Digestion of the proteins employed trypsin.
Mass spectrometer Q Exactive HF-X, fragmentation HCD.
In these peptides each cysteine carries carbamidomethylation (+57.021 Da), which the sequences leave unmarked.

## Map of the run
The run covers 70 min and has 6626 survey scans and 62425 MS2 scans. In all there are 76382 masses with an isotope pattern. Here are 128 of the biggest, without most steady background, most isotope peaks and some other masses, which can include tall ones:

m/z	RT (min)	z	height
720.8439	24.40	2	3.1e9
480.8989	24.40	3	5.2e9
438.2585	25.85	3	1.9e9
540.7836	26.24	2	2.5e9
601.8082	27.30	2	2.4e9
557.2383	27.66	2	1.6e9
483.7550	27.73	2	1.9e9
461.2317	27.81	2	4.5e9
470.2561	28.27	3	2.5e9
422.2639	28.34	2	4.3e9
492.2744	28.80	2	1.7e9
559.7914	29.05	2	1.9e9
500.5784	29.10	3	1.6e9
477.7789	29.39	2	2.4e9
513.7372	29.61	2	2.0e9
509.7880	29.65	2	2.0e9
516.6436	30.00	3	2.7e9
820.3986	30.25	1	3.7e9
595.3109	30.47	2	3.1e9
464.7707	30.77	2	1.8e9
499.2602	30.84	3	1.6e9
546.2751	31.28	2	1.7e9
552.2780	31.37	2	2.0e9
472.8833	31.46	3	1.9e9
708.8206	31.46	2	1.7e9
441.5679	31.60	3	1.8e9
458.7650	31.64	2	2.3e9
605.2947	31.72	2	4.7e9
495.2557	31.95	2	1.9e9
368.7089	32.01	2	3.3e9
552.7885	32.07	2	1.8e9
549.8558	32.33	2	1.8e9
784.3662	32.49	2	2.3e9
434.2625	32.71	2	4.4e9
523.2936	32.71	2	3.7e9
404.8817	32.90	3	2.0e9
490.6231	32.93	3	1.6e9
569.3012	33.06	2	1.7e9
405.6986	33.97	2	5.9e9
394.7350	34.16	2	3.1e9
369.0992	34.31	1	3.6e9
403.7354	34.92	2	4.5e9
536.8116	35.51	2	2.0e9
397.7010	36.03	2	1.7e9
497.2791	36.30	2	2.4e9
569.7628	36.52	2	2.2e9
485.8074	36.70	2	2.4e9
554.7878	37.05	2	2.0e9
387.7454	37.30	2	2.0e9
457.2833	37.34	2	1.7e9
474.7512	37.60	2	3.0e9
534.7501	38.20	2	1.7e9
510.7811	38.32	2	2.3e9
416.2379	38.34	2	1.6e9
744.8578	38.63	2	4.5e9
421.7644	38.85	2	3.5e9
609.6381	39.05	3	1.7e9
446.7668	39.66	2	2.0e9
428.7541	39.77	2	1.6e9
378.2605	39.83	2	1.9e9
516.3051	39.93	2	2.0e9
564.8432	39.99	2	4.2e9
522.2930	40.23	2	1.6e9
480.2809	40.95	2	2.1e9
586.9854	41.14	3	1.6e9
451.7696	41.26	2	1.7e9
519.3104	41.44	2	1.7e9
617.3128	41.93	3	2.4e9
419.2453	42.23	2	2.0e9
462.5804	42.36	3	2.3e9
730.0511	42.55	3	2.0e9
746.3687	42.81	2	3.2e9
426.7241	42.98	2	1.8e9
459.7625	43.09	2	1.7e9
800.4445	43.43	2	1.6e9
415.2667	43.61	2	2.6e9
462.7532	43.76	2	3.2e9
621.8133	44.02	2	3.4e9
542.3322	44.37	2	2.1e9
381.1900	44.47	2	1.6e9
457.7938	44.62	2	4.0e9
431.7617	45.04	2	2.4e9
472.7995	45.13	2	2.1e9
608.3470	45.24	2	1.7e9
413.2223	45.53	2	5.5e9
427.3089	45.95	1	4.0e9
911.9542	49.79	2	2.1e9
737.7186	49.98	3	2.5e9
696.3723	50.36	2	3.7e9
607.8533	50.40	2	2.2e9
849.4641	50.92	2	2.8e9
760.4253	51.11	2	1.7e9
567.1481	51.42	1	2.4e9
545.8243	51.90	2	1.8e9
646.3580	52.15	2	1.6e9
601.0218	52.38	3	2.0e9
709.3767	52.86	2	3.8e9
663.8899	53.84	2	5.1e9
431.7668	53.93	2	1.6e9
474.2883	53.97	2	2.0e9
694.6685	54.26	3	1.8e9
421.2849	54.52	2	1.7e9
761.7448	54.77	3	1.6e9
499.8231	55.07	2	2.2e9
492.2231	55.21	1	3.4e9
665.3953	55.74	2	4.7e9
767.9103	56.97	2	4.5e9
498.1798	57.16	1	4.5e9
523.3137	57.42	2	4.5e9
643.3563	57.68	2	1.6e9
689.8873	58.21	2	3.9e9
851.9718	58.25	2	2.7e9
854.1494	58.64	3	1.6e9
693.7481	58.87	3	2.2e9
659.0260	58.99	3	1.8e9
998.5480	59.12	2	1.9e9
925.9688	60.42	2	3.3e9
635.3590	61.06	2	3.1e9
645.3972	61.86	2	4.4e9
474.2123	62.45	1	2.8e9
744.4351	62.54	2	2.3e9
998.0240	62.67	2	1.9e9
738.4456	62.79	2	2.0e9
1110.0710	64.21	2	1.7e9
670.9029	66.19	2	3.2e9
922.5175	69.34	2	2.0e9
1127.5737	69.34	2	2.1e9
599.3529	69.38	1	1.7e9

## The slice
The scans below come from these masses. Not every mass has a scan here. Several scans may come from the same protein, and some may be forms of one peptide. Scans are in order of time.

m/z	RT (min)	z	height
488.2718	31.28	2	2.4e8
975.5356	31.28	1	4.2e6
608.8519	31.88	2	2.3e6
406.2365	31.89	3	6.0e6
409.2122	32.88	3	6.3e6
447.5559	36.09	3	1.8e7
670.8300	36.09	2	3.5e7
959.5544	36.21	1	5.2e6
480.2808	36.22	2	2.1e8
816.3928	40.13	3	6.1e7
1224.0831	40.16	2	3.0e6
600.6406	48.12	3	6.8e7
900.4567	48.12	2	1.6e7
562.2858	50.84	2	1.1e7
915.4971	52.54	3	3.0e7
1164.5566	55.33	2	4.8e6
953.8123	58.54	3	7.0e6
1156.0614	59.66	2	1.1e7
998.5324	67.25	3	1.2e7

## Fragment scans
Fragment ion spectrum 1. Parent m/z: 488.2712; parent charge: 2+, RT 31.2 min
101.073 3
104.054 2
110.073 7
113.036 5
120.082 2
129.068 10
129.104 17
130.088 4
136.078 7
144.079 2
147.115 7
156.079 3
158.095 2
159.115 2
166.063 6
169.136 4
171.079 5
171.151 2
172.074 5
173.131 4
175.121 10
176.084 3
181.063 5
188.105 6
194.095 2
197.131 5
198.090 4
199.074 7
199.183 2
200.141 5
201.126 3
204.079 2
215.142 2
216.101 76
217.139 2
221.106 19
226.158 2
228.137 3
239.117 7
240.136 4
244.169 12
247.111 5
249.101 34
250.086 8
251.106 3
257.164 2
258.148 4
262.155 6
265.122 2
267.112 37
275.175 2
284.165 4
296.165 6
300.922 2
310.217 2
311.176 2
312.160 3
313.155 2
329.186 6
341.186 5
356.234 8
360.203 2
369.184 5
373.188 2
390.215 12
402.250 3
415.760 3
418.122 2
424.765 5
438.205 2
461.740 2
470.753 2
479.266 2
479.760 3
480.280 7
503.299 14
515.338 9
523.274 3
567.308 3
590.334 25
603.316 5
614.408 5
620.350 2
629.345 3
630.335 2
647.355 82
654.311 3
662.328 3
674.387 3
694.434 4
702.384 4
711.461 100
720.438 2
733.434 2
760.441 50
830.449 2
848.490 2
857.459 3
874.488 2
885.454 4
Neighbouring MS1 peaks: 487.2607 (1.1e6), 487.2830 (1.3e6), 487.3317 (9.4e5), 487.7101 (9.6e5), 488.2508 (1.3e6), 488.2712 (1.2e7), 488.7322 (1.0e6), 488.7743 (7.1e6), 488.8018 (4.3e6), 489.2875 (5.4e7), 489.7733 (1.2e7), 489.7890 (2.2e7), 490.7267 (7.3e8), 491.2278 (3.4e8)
Sequence: TNLGSIQSR (prob. 99%)
From: Daptomycin-sensing surface protein LiaX (liaX, A0AAW9JQL8)
Labelled peaks:
  101.073 Q immonium
  158.095 y1-17
  173.131 internal-SI-28
  175.121 y1
  188.105 a2
  198.090 b2-18
  199.074 b2-17
  200.141 internal-NL-28
  201.126 internal-SI
  216.101 b2
  228.137 internal-NL
  240.136 internal-LGS-18
  258.148 internal-LGS
  262.155 y2
  311.176 b3-18
  312.160 b3-17
  329.186 b3
  369.184 b4-17
  373.188 y3-17
  390.215 y3
  479.266 precursor-18^2
  479.760 precursor-17^2
  503.299 y4
  590.334 y5
  629.345 y6-18
  630.335 y6-17
  647.355 y6
  760.441 y7
  857.459 y8-17
  874.488 y8

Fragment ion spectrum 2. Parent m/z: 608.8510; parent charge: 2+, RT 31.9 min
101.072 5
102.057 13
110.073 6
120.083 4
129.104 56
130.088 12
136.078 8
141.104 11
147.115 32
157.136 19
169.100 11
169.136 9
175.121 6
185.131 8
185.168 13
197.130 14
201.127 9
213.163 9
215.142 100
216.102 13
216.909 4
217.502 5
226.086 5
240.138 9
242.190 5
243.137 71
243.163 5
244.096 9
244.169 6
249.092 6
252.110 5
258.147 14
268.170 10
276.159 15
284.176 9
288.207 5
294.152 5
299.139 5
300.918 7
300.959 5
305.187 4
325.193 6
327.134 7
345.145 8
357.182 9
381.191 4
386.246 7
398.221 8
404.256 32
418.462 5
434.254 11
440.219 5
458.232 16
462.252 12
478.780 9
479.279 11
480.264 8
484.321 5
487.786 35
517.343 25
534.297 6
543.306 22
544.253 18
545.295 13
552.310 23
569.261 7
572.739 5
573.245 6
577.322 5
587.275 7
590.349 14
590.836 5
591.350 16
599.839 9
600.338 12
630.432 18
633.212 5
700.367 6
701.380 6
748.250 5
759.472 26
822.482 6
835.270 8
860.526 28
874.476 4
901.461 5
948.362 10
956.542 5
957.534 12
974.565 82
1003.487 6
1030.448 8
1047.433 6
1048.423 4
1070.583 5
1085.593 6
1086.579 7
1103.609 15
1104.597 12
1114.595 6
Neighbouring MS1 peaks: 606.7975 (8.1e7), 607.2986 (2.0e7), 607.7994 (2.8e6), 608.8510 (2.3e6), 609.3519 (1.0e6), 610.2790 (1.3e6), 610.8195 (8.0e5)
Sequence: LENTEIIKEK (prob. 99%)
From: Daptomycin-sensing surface protein LiaX (liaX, A0AAW9JQL8)
Labelled peaks:
  102.057 E immonium
  129.104 y1-18
  130.088 y1-17
  147.115 y1
  215.142 a2
  216.102 internal-NT
  226.086 internal-EN-18
  242.190 internal-IK
  243.137 b2
  244.096 internal-EN
  258.147 y2-18
  276.159 y2
  327.134 internal-ENT-18
  345.145 internal-ENT
  357.182 b3
  386.246 y3-18
  404.256 y3
  440.219 b4-18
  458.232 b4
  478.780 y8-18^2
  479.279 y8-18^2 iso1
  484.321 internal-EIIK
  487.786 y8^2
  517.343 y4
  543.306 y9-18^2
  552.310 y9^2
  569.261 b5-18
  587.275 b5
  600.338 precursor-17^2
  630.432 y5
  700.367 b6
  759.472 y6
  860.526 y7
  957.534 y8-17
  974.565 y8
  1070.583 b9
  1085.593 y9-18
  1086.579 y9-17
  1103.609 y9

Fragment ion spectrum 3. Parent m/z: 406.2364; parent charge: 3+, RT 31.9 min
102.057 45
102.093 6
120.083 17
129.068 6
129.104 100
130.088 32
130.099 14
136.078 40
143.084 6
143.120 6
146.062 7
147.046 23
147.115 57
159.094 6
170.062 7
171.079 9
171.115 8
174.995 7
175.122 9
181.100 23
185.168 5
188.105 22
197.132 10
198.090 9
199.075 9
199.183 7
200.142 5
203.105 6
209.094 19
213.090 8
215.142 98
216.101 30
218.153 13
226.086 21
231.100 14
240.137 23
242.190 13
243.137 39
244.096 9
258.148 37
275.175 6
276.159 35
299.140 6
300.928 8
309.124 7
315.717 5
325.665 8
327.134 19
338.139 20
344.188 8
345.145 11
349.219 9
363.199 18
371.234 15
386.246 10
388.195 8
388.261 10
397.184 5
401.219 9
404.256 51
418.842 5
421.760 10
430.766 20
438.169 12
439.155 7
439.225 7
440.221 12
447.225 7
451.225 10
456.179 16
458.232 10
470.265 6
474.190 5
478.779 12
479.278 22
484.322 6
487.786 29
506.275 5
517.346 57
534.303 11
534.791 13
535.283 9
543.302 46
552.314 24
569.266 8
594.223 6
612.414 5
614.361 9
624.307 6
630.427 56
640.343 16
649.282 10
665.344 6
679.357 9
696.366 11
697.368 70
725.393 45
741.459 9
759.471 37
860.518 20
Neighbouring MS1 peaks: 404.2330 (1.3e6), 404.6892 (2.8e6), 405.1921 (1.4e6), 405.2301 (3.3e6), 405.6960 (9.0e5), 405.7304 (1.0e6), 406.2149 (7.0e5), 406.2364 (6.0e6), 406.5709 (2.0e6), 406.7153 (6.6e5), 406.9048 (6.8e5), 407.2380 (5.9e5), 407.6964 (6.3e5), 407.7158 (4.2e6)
The same neutral mass as scan 2, at another charge and at about the same time. The peaks in common include scan 2's y2, y3, y4, y5, y6, y7, y8^2 and y9^2.
Sequence: LENTEIIKEK (prob. 99%)
From: Daptomycin-sensing surface protein LiaX (liaX, A0AAW9JQL8)
Labelled peaks:
  102.057 E immonium
  129.104 y1-18
  130.088 y1-17
  147.115 y1
  215.142 a2
  243.137 b2
  258.148 y2-18
  276.159 y2
  315.717 y5^2
  327.134 internal-ENT-18
  344.188 internal-TEI
  345.145 internal-ENT
  371.234 y6-18^2
  386.246 y3-18
  404.256 y3
  421.760 y7-18^2
  430.766 y7^2
  440.221 b4-18
  458.232 b4
  474.190 internal-ENTE
  478.779 y8-18^2
  479.278 y8-17^2
  484.322 internal-EIIK
  487.786 y8^2
  517.346 y4
  543.302 y9-18^2
  552.314 y9^2
  569.266 b5-18
  612.414 y5-18
  630.427 y5
  741.459 y6-18
  759.471 y6
  860.518 y7

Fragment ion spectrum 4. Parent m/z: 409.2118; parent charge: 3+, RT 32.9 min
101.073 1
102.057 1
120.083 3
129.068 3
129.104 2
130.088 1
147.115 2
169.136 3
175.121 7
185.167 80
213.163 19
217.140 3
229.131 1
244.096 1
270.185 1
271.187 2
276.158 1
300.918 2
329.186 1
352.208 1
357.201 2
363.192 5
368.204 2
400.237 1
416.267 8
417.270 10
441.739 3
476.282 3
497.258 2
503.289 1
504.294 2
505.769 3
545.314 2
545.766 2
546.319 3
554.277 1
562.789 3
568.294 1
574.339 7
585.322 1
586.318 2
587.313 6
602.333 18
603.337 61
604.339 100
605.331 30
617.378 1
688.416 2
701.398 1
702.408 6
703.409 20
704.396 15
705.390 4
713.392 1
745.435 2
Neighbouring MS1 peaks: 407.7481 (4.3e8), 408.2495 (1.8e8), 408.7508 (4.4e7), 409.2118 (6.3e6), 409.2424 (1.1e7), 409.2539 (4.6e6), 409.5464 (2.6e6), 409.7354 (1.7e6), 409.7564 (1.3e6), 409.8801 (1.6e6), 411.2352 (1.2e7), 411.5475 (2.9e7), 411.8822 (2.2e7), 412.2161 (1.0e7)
Sequence: TNQFQEFRR (prob. 90%)
From: Daptomycin-sensing surface protein LiaX (liaX, A0AAW9JQL8)
Labelled peaks:
  101.073 Q immonium
  102.057 E immonium
  120.083 F immonium
  175.121 y1
  368.204 y5^2
  441.739 y6^2
  497.258 y7-17^2
  505.769 y7^2
  554.277 y8-17^2
  562.789 y8^2
Another precursor seems to contribute: LVGEGIAR [z=2] - b2 213.163, b3 270.185, y4 416.267, y5 545.314, y6 602.333

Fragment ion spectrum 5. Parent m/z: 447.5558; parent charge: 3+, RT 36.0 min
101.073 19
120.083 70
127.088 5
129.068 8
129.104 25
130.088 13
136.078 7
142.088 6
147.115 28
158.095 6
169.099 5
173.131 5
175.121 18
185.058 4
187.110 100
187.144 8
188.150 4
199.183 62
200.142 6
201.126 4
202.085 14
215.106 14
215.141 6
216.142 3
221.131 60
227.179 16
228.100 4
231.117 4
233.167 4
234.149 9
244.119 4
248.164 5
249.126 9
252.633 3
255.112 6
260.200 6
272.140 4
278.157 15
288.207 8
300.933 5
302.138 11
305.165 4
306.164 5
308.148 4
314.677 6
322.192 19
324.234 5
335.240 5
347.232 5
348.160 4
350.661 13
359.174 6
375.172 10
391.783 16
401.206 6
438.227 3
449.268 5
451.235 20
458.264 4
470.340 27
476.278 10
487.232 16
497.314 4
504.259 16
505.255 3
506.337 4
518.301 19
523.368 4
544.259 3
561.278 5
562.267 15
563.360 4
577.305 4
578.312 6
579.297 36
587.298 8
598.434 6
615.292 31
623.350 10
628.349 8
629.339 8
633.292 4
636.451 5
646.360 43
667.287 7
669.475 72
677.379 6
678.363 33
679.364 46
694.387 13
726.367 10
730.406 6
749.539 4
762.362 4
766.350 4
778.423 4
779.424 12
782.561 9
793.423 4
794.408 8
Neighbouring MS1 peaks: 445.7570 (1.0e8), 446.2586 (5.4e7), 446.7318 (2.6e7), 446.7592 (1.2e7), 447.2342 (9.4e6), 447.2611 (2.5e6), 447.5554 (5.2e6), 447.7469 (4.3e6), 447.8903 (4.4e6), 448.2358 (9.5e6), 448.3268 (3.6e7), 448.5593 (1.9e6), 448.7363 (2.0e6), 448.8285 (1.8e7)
Sequence: DRTNQFQEFR (prob. 99%)
From: Daptomycin-sensing surface protein LiaX (liaX, A0AAW9JQL8)
Labelled peaks:
  101.073 Q immonium
  120.083 F immonium
  158.095 y1-17
  175.121 y1
  244.119 b4^2
  255.112 b2-17
  272.140 b2
  305.165 y2-17
  308.148 b5^2
  322.192 y2
  451.235 y3
  487.232 b4
  562.267 y4-17
  579.297 y4
  587.298 a5
  615.292 b5
  726.367 y5
  762.362 b6

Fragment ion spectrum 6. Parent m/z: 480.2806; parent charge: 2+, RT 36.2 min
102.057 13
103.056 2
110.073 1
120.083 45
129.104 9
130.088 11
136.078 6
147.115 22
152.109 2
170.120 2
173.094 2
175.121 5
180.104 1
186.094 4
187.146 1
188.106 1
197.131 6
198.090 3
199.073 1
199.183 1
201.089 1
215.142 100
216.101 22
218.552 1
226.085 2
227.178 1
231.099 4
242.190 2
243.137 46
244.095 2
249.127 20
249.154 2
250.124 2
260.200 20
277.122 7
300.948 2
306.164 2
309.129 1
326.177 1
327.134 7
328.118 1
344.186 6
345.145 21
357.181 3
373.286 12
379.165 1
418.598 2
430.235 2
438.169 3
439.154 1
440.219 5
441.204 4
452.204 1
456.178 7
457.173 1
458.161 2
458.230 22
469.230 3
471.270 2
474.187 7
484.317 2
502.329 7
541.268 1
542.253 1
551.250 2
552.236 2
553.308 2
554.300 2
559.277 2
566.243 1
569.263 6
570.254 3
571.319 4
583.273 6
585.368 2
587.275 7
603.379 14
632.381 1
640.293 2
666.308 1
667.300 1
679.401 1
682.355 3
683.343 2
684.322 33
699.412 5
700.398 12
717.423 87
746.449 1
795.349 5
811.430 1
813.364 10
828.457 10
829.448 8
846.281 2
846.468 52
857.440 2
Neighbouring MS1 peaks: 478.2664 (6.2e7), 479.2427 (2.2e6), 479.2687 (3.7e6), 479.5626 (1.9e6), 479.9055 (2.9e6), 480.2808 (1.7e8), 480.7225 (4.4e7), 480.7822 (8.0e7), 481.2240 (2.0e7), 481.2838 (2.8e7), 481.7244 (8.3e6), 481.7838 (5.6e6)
Relative to scan 3, the neutral mass is about 257.14 Da lighter. Recurring here: that scan's b2, b4 and y1. Shifted by that mass: that scan's y4 to 260.200 (y2 here), y5 to 373.286 (y3 here), y6 to 502.329 (y4 here), y7 to 603.379 (y5 here).
Sequence: LENTEIIK (prob. 99%)
From: Daptomycin-sensing surface protein LiaX (liaX, A0AAW9JQL8)
Labelled peaks:
  102.057 E immonium
  129.104 y1-18
  130.088 y1-17
  147.115 y1
  188.106 internal-NT-28
  198.090 internal-NT-18
  199.183 internal-II-28
  215.142 a2
  216.101 internal-NT
  226.085 internal-EN-18
  227.178 internal-II
  231.099 internal-TE
  242.190 y2-18
  243.137 b2
  244.095 internal-EN
  260.200 y2
  326.177 internal-TEI-18
  327.134 internal-ENT-18
  344.186 internal-TEI
  345.145 internal-ENT
  357.181 b3
  373.286 y3
  430.235 a4
  440.219 b4-18
  441.204 b4-17
  458.230 b4
  471.270 precursor-18^2
  474.187 internal-ENTE
  484.317 y4-18
  502.329 y4
  559.277 a5
  569.263 b5-18
  570.254 b5-17
  585.368 y5-18
  587.275 b5
  603.379 y5
  682.355 b6-18
  699.412 y6-18
  700.398 y6-17
  717.423 y6
  828.457 y7-18
  829.448 y7-17
  846.468 y7
Another precursor seems to contribute: FETNYMR [z=2] - y1 175.121, b2 277.122, y2 306.164, y3 469.230, y4 583.273, y5 684.322, y6 813.364

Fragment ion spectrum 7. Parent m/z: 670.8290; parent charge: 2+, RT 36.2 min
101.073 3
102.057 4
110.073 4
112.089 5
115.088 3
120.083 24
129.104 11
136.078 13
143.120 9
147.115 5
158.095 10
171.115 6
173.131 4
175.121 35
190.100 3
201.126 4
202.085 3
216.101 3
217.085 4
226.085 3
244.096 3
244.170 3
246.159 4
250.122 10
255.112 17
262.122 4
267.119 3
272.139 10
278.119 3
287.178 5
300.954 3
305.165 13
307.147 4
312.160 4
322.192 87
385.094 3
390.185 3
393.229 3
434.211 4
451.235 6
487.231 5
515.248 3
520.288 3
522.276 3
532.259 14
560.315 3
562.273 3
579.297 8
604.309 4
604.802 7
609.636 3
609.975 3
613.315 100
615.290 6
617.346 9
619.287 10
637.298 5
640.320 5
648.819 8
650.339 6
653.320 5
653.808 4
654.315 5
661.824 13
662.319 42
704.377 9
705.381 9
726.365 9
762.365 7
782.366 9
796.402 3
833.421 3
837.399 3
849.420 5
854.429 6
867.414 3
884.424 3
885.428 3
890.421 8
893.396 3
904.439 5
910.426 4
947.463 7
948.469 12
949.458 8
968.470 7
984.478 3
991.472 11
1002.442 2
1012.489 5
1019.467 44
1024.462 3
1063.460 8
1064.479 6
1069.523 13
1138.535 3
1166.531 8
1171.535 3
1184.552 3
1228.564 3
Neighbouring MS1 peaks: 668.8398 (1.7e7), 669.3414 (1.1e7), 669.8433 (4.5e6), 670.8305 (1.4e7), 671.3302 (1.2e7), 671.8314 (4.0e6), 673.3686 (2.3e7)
The same neutral mass as scan 5, in a different charge state and at about the same time. The peaks in common include that scan's b4, b5, b6, y1, y2, y3, y4 and y5.
Sequence: DRTNQFQEFR (prob. 99%)
From: Daptomycin-sensing surface protein LiaX (liaX, A0AAW9JQL8)
Labelled peaks:
  101.073 Q immonium
  102.057 E immonium
  112.089 R-17 immonium
  120.083 F immonium
  158.095 y1-17
  175.121 y1
  216.101 internal-TN
  255.112 b2-17
  272.139 b2
  305.165 y2-17
  322.192 y2
  390.185 internal-NQF
  434.211 y3-17
  451.235 y3
  487.231 b4
  562.273 y4-17
  579.297 y4
  604.309 y9-18^2
  604.802 y9-17^2
  613.315 y9^2
  615.290 b5
  661.824 precursor-18^2
  662.319 precursor-17^2
  726.365 y5
  762.365 b6
  837.399 y6-17
  854.429 y6
  890.421 b7
  968.470 y7
  991.472 a8
  1002.442 b8-17
  1019.467 b8
  1069.523 y8
  1138.535 a9
  1166.531 b9

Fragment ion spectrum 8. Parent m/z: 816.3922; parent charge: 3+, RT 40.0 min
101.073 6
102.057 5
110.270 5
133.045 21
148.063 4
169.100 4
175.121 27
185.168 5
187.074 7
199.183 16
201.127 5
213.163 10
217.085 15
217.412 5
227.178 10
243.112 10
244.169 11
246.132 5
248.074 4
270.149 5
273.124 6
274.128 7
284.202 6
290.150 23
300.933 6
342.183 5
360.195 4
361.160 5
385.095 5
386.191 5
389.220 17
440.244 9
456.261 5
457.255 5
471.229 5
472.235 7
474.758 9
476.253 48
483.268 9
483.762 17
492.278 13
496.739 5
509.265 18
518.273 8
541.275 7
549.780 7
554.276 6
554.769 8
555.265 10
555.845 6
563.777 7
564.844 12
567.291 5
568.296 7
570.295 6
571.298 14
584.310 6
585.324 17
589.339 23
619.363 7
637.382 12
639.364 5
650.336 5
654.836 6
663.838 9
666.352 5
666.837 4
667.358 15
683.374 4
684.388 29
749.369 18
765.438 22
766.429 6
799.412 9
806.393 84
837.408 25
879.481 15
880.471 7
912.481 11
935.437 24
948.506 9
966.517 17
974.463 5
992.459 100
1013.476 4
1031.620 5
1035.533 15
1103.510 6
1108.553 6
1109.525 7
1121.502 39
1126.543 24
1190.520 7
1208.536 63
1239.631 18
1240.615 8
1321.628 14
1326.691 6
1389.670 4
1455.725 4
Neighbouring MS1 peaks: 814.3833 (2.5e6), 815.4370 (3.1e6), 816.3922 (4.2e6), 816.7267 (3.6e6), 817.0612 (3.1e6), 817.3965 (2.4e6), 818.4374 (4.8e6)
Sequence: IISHSVQNSCLSEGEGCLSVDR (prob. 99%)
From: Peptide deformylase (def, A0AAW9JYB0)
Labelled peaks:
  101.073 Q immonium
  102.057 E immonium
  133.045 C(cam) immonium
  175.121 y1
  187.074 internal-EG
  199.183 a2
  201.127 internal-IS
  217.085 internal-SE
  227.178 b2
  243.112 internal-QN
  246.132 internal-CL-28
  248.074 internal-SC
  273.124 y2-17
  274.128 internal-CL
  290.150 y2
  342.183 internal-VQN
  361.160 internal-SCL
  389.220 y3
  440.244 b8^2
  474.758 b9-18^2
  476.253 y4
  483.762 b9^2
  496.739 y9^2
  554.769 b10-18^2
  555.265 b10-17^2
  563.777 b10^2
  589.339 y5
  619.363 b6-18
  637.382 b6
  654.836 b12-18^2
  663.838 b12^2
  749.369 y6
  765.438 b7
  806.393 y7
  879.481 b8
  935.437 y8
  948.506 b9-18
  966.517 b9
  992.459 y9
  1109.525 b10-17
  1121.502 y10
  1126.543 b10
  1190.520 y11-18
  1208.536 y11
  1239.631 b11
  1321.628 y12

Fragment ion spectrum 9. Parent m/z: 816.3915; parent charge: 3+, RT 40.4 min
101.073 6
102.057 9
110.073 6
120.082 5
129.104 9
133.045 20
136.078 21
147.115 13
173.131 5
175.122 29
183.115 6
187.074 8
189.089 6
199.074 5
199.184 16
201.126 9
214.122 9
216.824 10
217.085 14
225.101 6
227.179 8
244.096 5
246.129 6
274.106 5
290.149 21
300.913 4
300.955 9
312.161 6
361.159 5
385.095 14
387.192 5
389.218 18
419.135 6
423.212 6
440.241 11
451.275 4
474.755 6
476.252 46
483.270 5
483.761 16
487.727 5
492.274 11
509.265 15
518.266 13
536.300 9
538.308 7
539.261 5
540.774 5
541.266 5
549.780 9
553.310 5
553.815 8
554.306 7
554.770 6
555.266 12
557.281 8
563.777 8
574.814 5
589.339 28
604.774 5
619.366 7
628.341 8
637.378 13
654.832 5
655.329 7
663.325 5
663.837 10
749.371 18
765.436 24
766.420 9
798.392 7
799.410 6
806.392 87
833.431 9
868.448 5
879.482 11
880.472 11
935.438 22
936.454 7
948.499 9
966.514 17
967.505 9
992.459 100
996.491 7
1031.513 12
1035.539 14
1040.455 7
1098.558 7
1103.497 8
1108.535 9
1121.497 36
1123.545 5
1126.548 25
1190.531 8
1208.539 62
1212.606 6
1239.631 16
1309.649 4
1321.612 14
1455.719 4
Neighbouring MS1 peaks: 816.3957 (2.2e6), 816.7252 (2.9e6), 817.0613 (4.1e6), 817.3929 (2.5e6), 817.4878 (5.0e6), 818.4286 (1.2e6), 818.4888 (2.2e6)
Same precursor as scan 8 and at about the same time. Recurring here: that scan's y4, y5, y6, y7, y8, y9, y10 and y11.
Sequence: IISHSVQNSCLSEGEGCLSVDR (prob. 99%)
From: Peptide deformylase (def, A0AAW9JYB0)
Labelled peaks:
  101.073 Q immonium
  102.057 E immonium
  110.073 H immonium
  133.045 C(cam) immonium
  173.131 internal-IS-28
  175.122 y1
  183.115 internal-IS-18
  187.074 internal-EG
  189.089 internal-SE-28
  199.074 internal-SE-18
  199.184 a2
  201.126 internal-IS
  217.085 internal-SE
  225.101 internal-SH
  227.179 b2
  244.096 internal-GEG
  274.106 internal-SEG
  290.149 y2
  361.159 internal-SCL
  387.192 internal-LSEG
  389.218 y3
  440.241 b8^2
  451.275 b4
  474.755 b9-18^2
  476.252 y4
  483.761 b9^2
  487.727 y9-18^2
  538.308 b5
  554.770 b10-18^2
  555.266 b10-17^2
  563.777 b10^2
  589.339 y5
  604.774 y11^2
  619.366 b6-18
  637.378 b6
  654.832 b12-18^2
  655.329 b12-17^2
  663.837 b12^2
  749.371 y6
  765.436 b7
  806.392 y7
  879.482 b8
  935.438 y8
  948.499 b9-18
  966.514 b9
  992.459 y9
  1098.558 a10
  1103.497 y10-18
  1108.535 b10-18
  1121.497 y10
  1126.548 b10
  1190.531 y11-18
  1208.539 y11
  1239.631 b11
  1309.649 b12-17
  1455.719 b13

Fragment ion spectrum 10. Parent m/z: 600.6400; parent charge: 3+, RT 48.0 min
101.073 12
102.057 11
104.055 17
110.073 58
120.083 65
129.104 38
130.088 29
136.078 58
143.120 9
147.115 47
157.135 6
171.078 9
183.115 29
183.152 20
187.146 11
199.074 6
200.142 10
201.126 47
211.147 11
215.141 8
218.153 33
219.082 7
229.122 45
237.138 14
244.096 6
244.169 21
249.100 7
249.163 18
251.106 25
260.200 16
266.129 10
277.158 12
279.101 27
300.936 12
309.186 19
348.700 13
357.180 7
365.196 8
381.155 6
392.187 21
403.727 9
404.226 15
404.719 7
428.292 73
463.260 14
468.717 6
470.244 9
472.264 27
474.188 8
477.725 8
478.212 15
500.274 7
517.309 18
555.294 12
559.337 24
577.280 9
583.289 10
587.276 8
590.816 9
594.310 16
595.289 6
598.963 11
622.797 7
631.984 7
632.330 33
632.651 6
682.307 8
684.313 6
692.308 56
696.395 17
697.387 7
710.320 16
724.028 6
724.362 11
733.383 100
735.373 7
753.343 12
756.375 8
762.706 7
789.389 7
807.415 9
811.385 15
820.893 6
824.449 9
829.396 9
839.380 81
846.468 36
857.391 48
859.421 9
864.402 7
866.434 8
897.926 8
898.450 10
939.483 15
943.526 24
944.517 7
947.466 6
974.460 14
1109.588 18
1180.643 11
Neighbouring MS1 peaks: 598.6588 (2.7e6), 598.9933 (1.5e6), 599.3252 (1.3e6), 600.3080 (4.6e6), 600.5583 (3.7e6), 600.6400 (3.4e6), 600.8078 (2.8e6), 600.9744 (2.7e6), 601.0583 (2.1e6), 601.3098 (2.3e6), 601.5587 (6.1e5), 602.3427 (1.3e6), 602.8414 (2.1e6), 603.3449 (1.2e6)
Sequence: ESAAHVDFPLTDQELK (prob. 99%)
From: Peptide deformylase (def, A0AAW9JYB0)
Labelled peaks:
  101.073 Q immonium
  102.057 a1
  110.073 H immonium
  120.083 F immonium
  129.104 y1-18
  130.088 y1-17
  147.115 y1
  183.152 internal-PL-28
  187.146 internal-LT-28
  199.074 b2-18
  211.147 internal-PL
  215.141 internal-LT
  237.138 internal-HV
  244.096 internal-DQ
  260.200 y2
  463.260 y8-18^2
  468.717 b9-18^2
  472.264 y8^2
  474.188 internal-TDQE
  477.725 b9^2
  478.212 b5-18
  500.274 y4-17
  517.309 y4
  577.280 b6-18
  594.310 y10-18^2
  595.289 b6
  632.330 y5
  692.308 b7-18
  710.320 b7
  733.383 y6
  829.396 a8
  839.380 b8-18
  846.468 y7
  857.391 b8
  943.526 y8
Another precursor seems to contribute: IDYIVHQM(ox)AMAGLDQHMPLAK [z=4] - y2 218.153, b2 229.122, b3 392.187, y4 428.292, y5 559.337, y6 696.395, y8 939.483, y10 1109.588

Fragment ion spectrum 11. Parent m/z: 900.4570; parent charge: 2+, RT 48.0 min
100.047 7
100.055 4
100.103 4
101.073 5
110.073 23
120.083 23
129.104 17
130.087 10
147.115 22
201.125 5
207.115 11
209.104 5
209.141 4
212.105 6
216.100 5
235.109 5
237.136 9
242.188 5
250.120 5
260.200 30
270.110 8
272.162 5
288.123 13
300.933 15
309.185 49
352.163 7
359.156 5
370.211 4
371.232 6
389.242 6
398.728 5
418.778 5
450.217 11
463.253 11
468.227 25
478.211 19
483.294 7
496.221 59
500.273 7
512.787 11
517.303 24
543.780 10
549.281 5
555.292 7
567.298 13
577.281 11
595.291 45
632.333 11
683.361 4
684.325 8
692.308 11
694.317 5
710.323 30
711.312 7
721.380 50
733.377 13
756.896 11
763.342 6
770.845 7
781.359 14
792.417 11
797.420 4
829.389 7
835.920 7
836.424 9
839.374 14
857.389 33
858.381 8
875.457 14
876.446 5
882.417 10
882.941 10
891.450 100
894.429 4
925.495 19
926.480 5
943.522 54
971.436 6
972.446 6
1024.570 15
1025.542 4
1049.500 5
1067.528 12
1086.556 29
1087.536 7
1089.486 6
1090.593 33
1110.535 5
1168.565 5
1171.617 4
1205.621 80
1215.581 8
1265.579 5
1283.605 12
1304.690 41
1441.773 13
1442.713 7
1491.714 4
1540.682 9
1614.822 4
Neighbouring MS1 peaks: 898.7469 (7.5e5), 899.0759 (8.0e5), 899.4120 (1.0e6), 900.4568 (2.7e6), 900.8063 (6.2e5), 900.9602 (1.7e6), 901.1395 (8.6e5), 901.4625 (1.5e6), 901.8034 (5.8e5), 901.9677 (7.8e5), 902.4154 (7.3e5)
Same neutral mass as scan 10, in a different charge state and at about the same time. Recurring here: scan 10's b7, b8, y1, y2, y4, y5, y6 and y8.
Sequence: ESAAHVDFPLTDQELK (prob. 99%)
From: Peptide deformylase (def, A0AAW9JYB0)
Labelled peaks:
  101.073 Q immonium
  110.073 H immonium
  120.083 F immonium
  129.104 y1-18
  130.087 y1-17
  147.115 y1
  209.104 internal-AH
  209.141 internal-HV-28
  237.136 internal-HV
  242.188 y2-18
  260.200 y2
  270.110 b3-18
  288.123 b3
  352.163 internal-HVD
  359.156 b4
  371.232 y3-18
  389.242 y3
  463.253 y8-18^2
  468.227 a5
  478.211 b5-18
  496.221 b5
  500.273 y4-17
  517.303 y4
  567.298 a6
  577.281 b6-18
  595.291 b6
  632.333 y5
  684.325 internal-PLTDQE
  692.308 b7-18
  710.323 b7
  721.380 y12^2
  733.377 y6
  756.896 y13^2
  792.417 y14^2
  829.389 a8
  839.374 b8-18
  857.389 b8
  891.450 precursor-18^2
  943.522 y8
  1067.528 b10
  1090.593 y9
  1168.565 b11
  1205.621 y10
  1283.605 b12
  1304.690 y11

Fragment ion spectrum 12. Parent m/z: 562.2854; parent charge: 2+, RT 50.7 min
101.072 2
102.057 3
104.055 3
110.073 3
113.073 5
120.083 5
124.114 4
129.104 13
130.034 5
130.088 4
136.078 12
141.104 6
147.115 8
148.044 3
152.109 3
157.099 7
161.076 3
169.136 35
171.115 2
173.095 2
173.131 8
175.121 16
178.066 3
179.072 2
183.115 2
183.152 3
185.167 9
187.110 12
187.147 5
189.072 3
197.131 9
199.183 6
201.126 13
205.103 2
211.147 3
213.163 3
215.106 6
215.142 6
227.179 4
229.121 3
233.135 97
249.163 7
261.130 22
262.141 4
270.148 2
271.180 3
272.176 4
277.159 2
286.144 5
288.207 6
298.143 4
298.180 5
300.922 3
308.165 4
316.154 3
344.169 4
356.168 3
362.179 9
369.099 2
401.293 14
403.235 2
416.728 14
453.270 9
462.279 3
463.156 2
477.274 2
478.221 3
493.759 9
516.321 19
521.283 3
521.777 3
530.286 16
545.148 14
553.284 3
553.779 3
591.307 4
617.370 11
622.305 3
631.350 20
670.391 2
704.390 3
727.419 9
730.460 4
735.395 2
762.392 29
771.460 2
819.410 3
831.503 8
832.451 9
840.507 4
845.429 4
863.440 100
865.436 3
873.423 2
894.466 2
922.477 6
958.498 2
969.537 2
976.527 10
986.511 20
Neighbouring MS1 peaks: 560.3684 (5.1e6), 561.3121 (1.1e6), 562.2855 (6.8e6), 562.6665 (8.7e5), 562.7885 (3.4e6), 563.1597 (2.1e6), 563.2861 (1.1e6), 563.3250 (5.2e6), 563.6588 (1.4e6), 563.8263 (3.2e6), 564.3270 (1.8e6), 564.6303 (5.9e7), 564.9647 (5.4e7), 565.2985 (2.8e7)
Sequence: M(ox)ITMDDIIR (prob. 99%)
From: Peptide deformylase (def, A0AAW9JYB0)
Labelled peaks:
  104.055 M immonium
  175.121 y1
  187.147 internal-IT-28
  197.131 b2-64
  199.183 internal-II-28
  201.126 internal-DI-28
  215.142 internal-IT
  227.179 internal-II
  229.121 internal-DI
  233.135 a2
  261.130 b2
  271.180 y2-17
  288.207 y2
  298.180 b3-64
  344.169 b3-18
  362.179 b3
  401.293 y3
  463.156 internal-TMDD
  516.321 y4
  530.286 precursor-64^2
  553.284 precursor-18^2
  631.350 y5
  762.392 y6
  845.429 y7-18
  863.440 y7
  976.527 y8

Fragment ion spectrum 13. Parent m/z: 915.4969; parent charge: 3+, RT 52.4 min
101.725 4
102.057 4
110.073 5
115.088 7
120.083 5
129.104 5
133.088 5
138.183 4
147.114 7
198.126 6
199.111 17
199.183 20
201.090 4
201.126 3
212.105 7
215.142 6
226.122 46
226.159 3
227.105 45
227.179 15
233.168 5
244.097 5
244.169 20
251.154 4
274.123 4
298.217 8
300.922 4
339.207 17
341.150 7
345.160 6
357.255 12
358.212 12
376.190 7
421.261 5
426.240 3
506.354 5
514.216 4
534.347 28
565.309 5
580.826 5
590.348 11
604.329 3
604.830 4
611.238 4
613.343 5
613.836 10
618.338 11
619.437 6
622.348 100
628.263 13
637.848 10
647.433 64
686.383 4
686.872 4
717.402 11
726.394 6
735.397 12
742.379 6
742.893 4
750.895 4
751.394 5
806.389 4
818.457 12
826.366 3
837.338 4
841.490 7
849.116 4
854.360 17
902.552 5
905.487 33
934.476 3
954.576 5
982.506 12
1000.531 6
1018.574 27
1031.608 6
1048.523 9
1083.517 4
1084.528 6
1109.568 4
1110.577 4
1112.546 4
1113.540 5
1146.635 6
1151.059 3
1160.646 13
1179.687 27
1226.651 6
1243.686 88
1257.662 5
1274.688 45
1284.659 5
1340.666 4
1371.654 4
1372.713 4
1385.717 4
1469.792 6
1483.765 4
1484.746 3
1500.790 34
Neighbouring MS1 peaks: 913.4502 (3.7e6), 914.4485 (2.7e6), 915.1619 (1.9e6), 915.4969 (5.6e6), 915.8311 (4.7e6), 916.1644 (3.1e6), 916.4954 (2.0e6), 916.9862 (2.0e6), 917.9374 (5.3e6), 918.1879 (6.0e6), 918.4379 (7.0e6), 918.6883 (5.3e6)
Sequence: IIAVHIPGTEENPEPQLSTVM(ox)INPK selected as M+1 (prob. 99%)
From: Peptide deformylase (def, A0AAW9JYB0)
Labelled peaks:
  102.057 E immonium
  110.073 H immonium
  129.104 y1-18
  147.114 y1
  198.126 internal-PQ-28
  199.111 internal-PE-28
  199.183 a2
  201.126 internal-LS
  212.105 internal-NP
  226.122 internal-PQ
  226.159 y2-18
  227.105 internal-PE
  227.179 b2
  244.097 internal-EN
  244.169 y2
  251.154 internal-HI
  298.217 b3
  339.207 internal-PQL
  341.150 internal-ENP
  358.212 y3
  421.261 internal-IAVH
  426.240 internal-PQLS
  506.354 a5
  534.347 b5
  565.309 y10-17^2
  580.826 b11^2
  590.348 y11-64^2
  613.343 y11-18^2
  613.836 y11-17^2
  618.338 y5
  619.437 a6
  622.348 y11^2
  628.263 internal-PGTEEN
  637.848 b12^2
  647.433 b6
  686.383 b13^2
  686.872 y12^2
  717.402 y6
  726.394 y13-18^2
  735.397 y13^2
  742.379 b14-17^2
  750.895 b14^2
  751.394 b14^2 iso1
  818.457 y7
  841.490 y8-64
  902.552 b9
  905.487 y8
  954.576 y9-64
  1018.574 y9
  1031.608 b10
  1146.635 y10
  1160.646 b11
  1179.687 y11-64
  1226.651 y11-17
  1243.686 y11
  1257.662 b12-17
  1274.688 b12
  1469.792 y13
  1483.765 b14-17
  1500.790 b14

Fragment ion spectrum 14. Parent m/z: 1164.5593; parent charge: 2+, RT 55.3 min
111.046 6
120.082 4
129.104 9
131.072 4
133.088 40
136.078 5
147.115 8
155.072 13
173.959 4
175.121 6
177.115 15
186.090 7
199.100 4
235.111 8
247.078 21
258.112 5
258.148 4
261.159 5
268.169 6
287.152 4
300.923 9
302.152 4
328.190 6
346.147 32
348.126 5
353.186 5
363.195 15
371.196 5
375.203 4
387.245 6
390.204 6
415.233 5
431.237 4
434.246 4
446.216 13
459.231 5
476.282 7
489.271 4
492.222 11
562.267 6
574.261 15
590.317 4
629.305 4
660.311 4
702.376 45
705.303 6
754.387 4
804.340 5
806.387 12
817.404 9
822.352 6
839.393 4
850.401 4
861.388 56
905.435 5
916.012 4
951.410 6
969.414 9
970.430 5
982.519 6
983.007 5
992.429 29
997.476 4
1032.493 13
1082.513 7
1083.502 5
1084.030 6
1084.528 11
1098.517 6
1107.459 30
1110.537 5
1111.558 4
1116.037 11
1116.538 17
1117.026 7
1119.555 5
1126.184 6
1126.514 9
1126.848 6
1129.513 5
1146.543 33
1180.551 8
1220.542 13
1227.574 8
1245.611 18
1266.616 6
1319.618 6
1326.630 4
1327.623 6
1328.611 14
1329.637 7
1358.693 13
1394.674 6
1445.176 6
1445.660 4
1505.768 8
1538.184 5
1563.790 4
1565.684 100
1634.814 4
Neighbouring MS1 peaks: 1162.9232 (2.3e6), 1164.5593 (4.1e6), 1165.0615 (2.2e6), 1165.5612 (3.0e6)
Sequence: LTAEM(ox)MEFLVNSQDPELSEK selected as M+1 (prob. 75%); alternatively LTAEMM(ox)EFLVNSQDPELSEK selected as M+1 (prob. 25%)
From: Peptide deformylase (def, A0AAW9JYB0)
Labelled peaks for the leading candidate:
  120.082 F immonium
  129.104 y1-18
  147.115 y1
  258.148 y2-18
  268.169 b3-18
  348.126 internal-AEM(ox)
  363.195 y3
  390.204 internal-EFL
  476.282 y4
  562.267 b5
  629.305 b6-64
  702.376 y6
  804.340 b7-18
  817.404 y7
  822.352 b7
  951.410 b8-18
  969.414 b8
  1032.493 y9
  1082.513 b9
  1098.517 y19-18^2
  1129.513 y10-17
  1146.543 y10
  1245.611 y11
  1358.693 y12
  1505.768 y13
  1634.814 y14

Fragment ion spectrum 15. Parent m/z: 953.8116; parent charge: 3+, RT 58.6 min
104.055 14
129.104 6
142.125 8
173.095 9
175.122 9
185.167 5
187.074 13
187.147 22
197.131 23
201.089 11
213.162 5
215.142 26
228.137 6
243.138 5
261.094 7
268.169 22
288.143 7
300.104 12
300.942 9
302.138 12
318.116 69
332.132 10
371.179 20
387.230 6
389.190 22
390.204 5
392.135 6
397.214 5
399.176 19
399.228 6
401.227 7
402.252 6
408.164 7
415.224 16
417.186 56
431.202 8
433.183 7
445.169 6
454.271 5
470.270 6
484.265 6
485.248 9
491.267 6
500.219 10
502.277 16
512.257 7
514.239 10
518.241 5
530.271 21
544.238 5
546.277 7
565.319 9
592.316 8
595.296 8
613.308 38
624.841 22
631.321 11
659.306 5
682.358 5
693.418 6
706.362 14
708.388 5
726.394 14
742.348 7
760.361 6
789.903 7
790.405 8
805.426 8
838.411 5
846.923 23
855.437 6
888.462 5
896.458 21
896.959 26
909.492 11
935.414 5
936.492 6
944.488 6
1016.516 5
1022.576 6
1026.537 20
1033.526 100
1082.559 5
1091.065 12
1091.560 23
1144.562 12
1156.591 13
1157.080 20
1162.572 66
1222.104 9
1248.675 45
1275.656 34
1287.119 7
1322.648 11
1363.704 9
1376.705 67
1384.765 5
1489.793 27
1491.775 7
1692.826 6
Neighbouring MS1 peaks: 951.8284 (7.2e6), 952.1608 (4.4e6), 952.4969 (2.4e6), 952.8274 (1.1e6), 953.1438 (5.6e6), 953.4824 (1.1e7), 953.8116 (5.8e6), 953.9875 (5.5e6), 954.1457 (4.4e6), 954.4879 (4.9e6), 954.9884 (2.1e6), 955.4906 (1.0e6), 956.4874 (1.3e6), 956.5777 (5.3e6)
Sequence: LTAEMMEFLVNSQDPELSEKYNLR selected as M+2 (prob. 99%)
From: Peptide deformylase (def, A0AAW9JYB0)
Labelled peaks:
  104.055 M immonium
  175.122 y1
  187.147 a2
  197.131 b2-18
  215.142 b2
  268.169 b3-18
  302.138 internal-TAE
  332.132 internal-AEM
  387.230 a4
  390.204 internal-EFL
  392.135 internal-EMM
  397.214 b4-18
  402.252 y3
  408.164 internal-MEF
  415.224 b4
  433.183 internal-TAEM
  565.319 y4
  624.841 y10^2
  682.358 y11^2
  693.418 y5
  789.903 y13^2
  790.405 y13^2 iso1
  805.426 y6-17
  838.411 y14-17^2
  846.923 y14^2
  896.458 y15^2
  896.959 y15^2 iso1
  909.492 y7
  935.414 b8-18
  944.488 y16-17^2
  1022.576 y8
  1026.537 y17^2
  1091.065 y18^2
  1091.560 y18^2 iso1
  1156.591 y19^2
  1222.104 y20^2
  1248.675 y10
  1363.704 y11
  1491.775 y12

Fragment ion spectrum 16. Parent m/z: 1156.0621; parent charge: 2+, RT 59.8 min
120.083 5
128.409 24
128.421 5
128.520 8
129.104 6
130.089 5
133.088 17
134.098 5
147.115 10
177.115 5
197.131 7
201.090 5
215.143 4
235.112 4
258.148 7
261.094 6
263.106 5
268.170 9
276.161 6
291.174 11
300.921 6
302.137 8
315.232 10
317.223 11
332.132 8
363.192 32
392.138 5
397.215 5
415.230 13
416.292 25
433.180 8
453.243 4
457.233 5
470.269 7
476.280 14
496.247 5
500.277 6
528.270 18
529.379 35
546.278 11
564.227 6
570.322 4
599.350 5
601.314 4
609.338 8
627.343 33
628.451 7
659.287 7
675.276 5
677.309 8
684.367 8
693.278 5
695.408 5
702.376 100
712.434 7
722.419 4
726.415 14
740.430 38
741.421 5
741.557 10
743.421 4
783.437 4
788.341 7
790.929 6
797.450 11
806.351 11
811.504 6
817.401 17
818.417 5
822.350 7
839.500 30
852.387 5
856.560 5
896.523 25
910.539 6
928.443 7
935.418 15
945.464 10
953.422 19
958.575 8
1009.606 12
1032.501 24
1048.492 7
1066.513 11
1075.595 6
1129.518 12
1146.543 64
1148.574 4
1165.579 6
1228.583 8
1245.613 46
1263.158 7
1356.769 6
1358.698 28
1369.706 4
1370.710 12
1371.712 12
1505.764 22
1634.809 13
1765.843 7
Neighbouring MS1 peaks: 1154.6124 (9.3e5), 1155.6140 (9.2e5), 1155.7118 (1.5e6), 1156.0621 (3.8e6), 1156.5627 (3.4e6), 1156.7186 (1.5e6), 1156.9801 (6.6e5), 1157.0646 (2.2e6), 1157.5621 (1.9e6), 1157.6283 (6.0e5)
Sequence: LTAEMMEFLVNSQDPELSEK (prob. 99%)
From: Peptide deformylase (def, A0AAW9JYB0)
Labelled peaks:
  120.083 F immonium
  129.104 y1-18
  130.089 y1-17
  147.115 y1
  197.131 b2-18
  201.090 internal-AE
  215.143 b2
  258.148 y2-18
  261.094 internal-EM
  268.170 b3-18
  276.161 y2
  302.137 internal-TAE
  332.132 internal-AEM
  363.192 y3
  392.138 internal-EMM
  397.215 b4-18
  415.230 b4
  433.180 internal-TAEM
  476.280 y4
  677.309 b6
  684.367 y6-18
  702.376 y6
  788.341 b7-18
  806.351 b7
  817.401 y7
  928.443 y8-17
  935.418 b8-18
  945.464 y8
  953.422 b8
  1032.501 y9
  1048.492 b9-18
  1066.513 b9
  1129.518 y10-17
  1146.543 y10
  1165.579 b10
  1228.583 y11-17
  1245.613 y11
  1358.698 y12
  1505.764 y13
  1634.809 y14
  1765.843 y15

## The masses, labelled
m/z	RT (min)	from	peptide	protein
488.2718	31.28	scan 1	TNLGSIQSR	liaX
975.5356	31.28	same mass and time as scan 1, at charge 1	TNLGSIQSR	liaX
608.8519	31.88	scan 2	LENTEIIKEK	liaX
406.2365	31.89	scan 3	LENTEIIKEK	liaX
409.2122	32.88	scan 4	TNQFQEFRR	liaX
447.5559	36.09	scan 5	DRTNQFQEFR	liaX
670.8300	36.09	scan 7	DRTNQFQEFR	liaX
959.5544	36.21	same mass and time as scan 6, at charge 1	LENTEIIK	liaX
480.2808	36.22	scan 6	LENTEIIK	liaX
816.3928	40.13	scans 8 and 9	IISHSVQNSCLSEGEGCLSVDR	def
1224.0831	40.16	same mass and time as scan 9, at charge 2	IISHSVQNSCLSEGEGCLSVDR	def
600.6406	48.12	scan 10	ESAAHVDFPLTDQELK	def
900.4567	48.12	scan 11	ESAAHVDFPLTDQELK	def
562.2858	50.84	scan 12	M(ox)ITMDDIIR	def
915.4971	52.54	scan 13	IIAVHIPGTEENPEPQLSTVM(ox)INPK selected as M+1	def
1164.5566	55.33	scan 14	LTAEM(ox)MEFLVNSQDPELSEK selected as M+1 (site uncertain)	def
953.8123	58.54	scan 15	LTAEMMEFLVNSQDPELSEKYNLR selected as M+2	def
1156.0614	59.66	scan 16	LTAEMMEFLVNSQDPELSEK	def
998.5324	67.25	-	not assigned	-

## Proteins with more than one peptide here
- Scans 1, 2, 3, 4, 5, 6 and 7: 5 peptides of Daptomycin-sensing surface protein LiaX (liaX, A0AAW9JQL8). These scans cover residues 474-492 and 494-504 of its 528 residues.
- Scans 8, 9, 10, 11, 12, 13, 14, 15 and 16: 6 peptides of Peptide deformylase (def, A0AAW9JYB0). These scans cover residues 1-9, 17-56 and 72-118 of its 186 residues.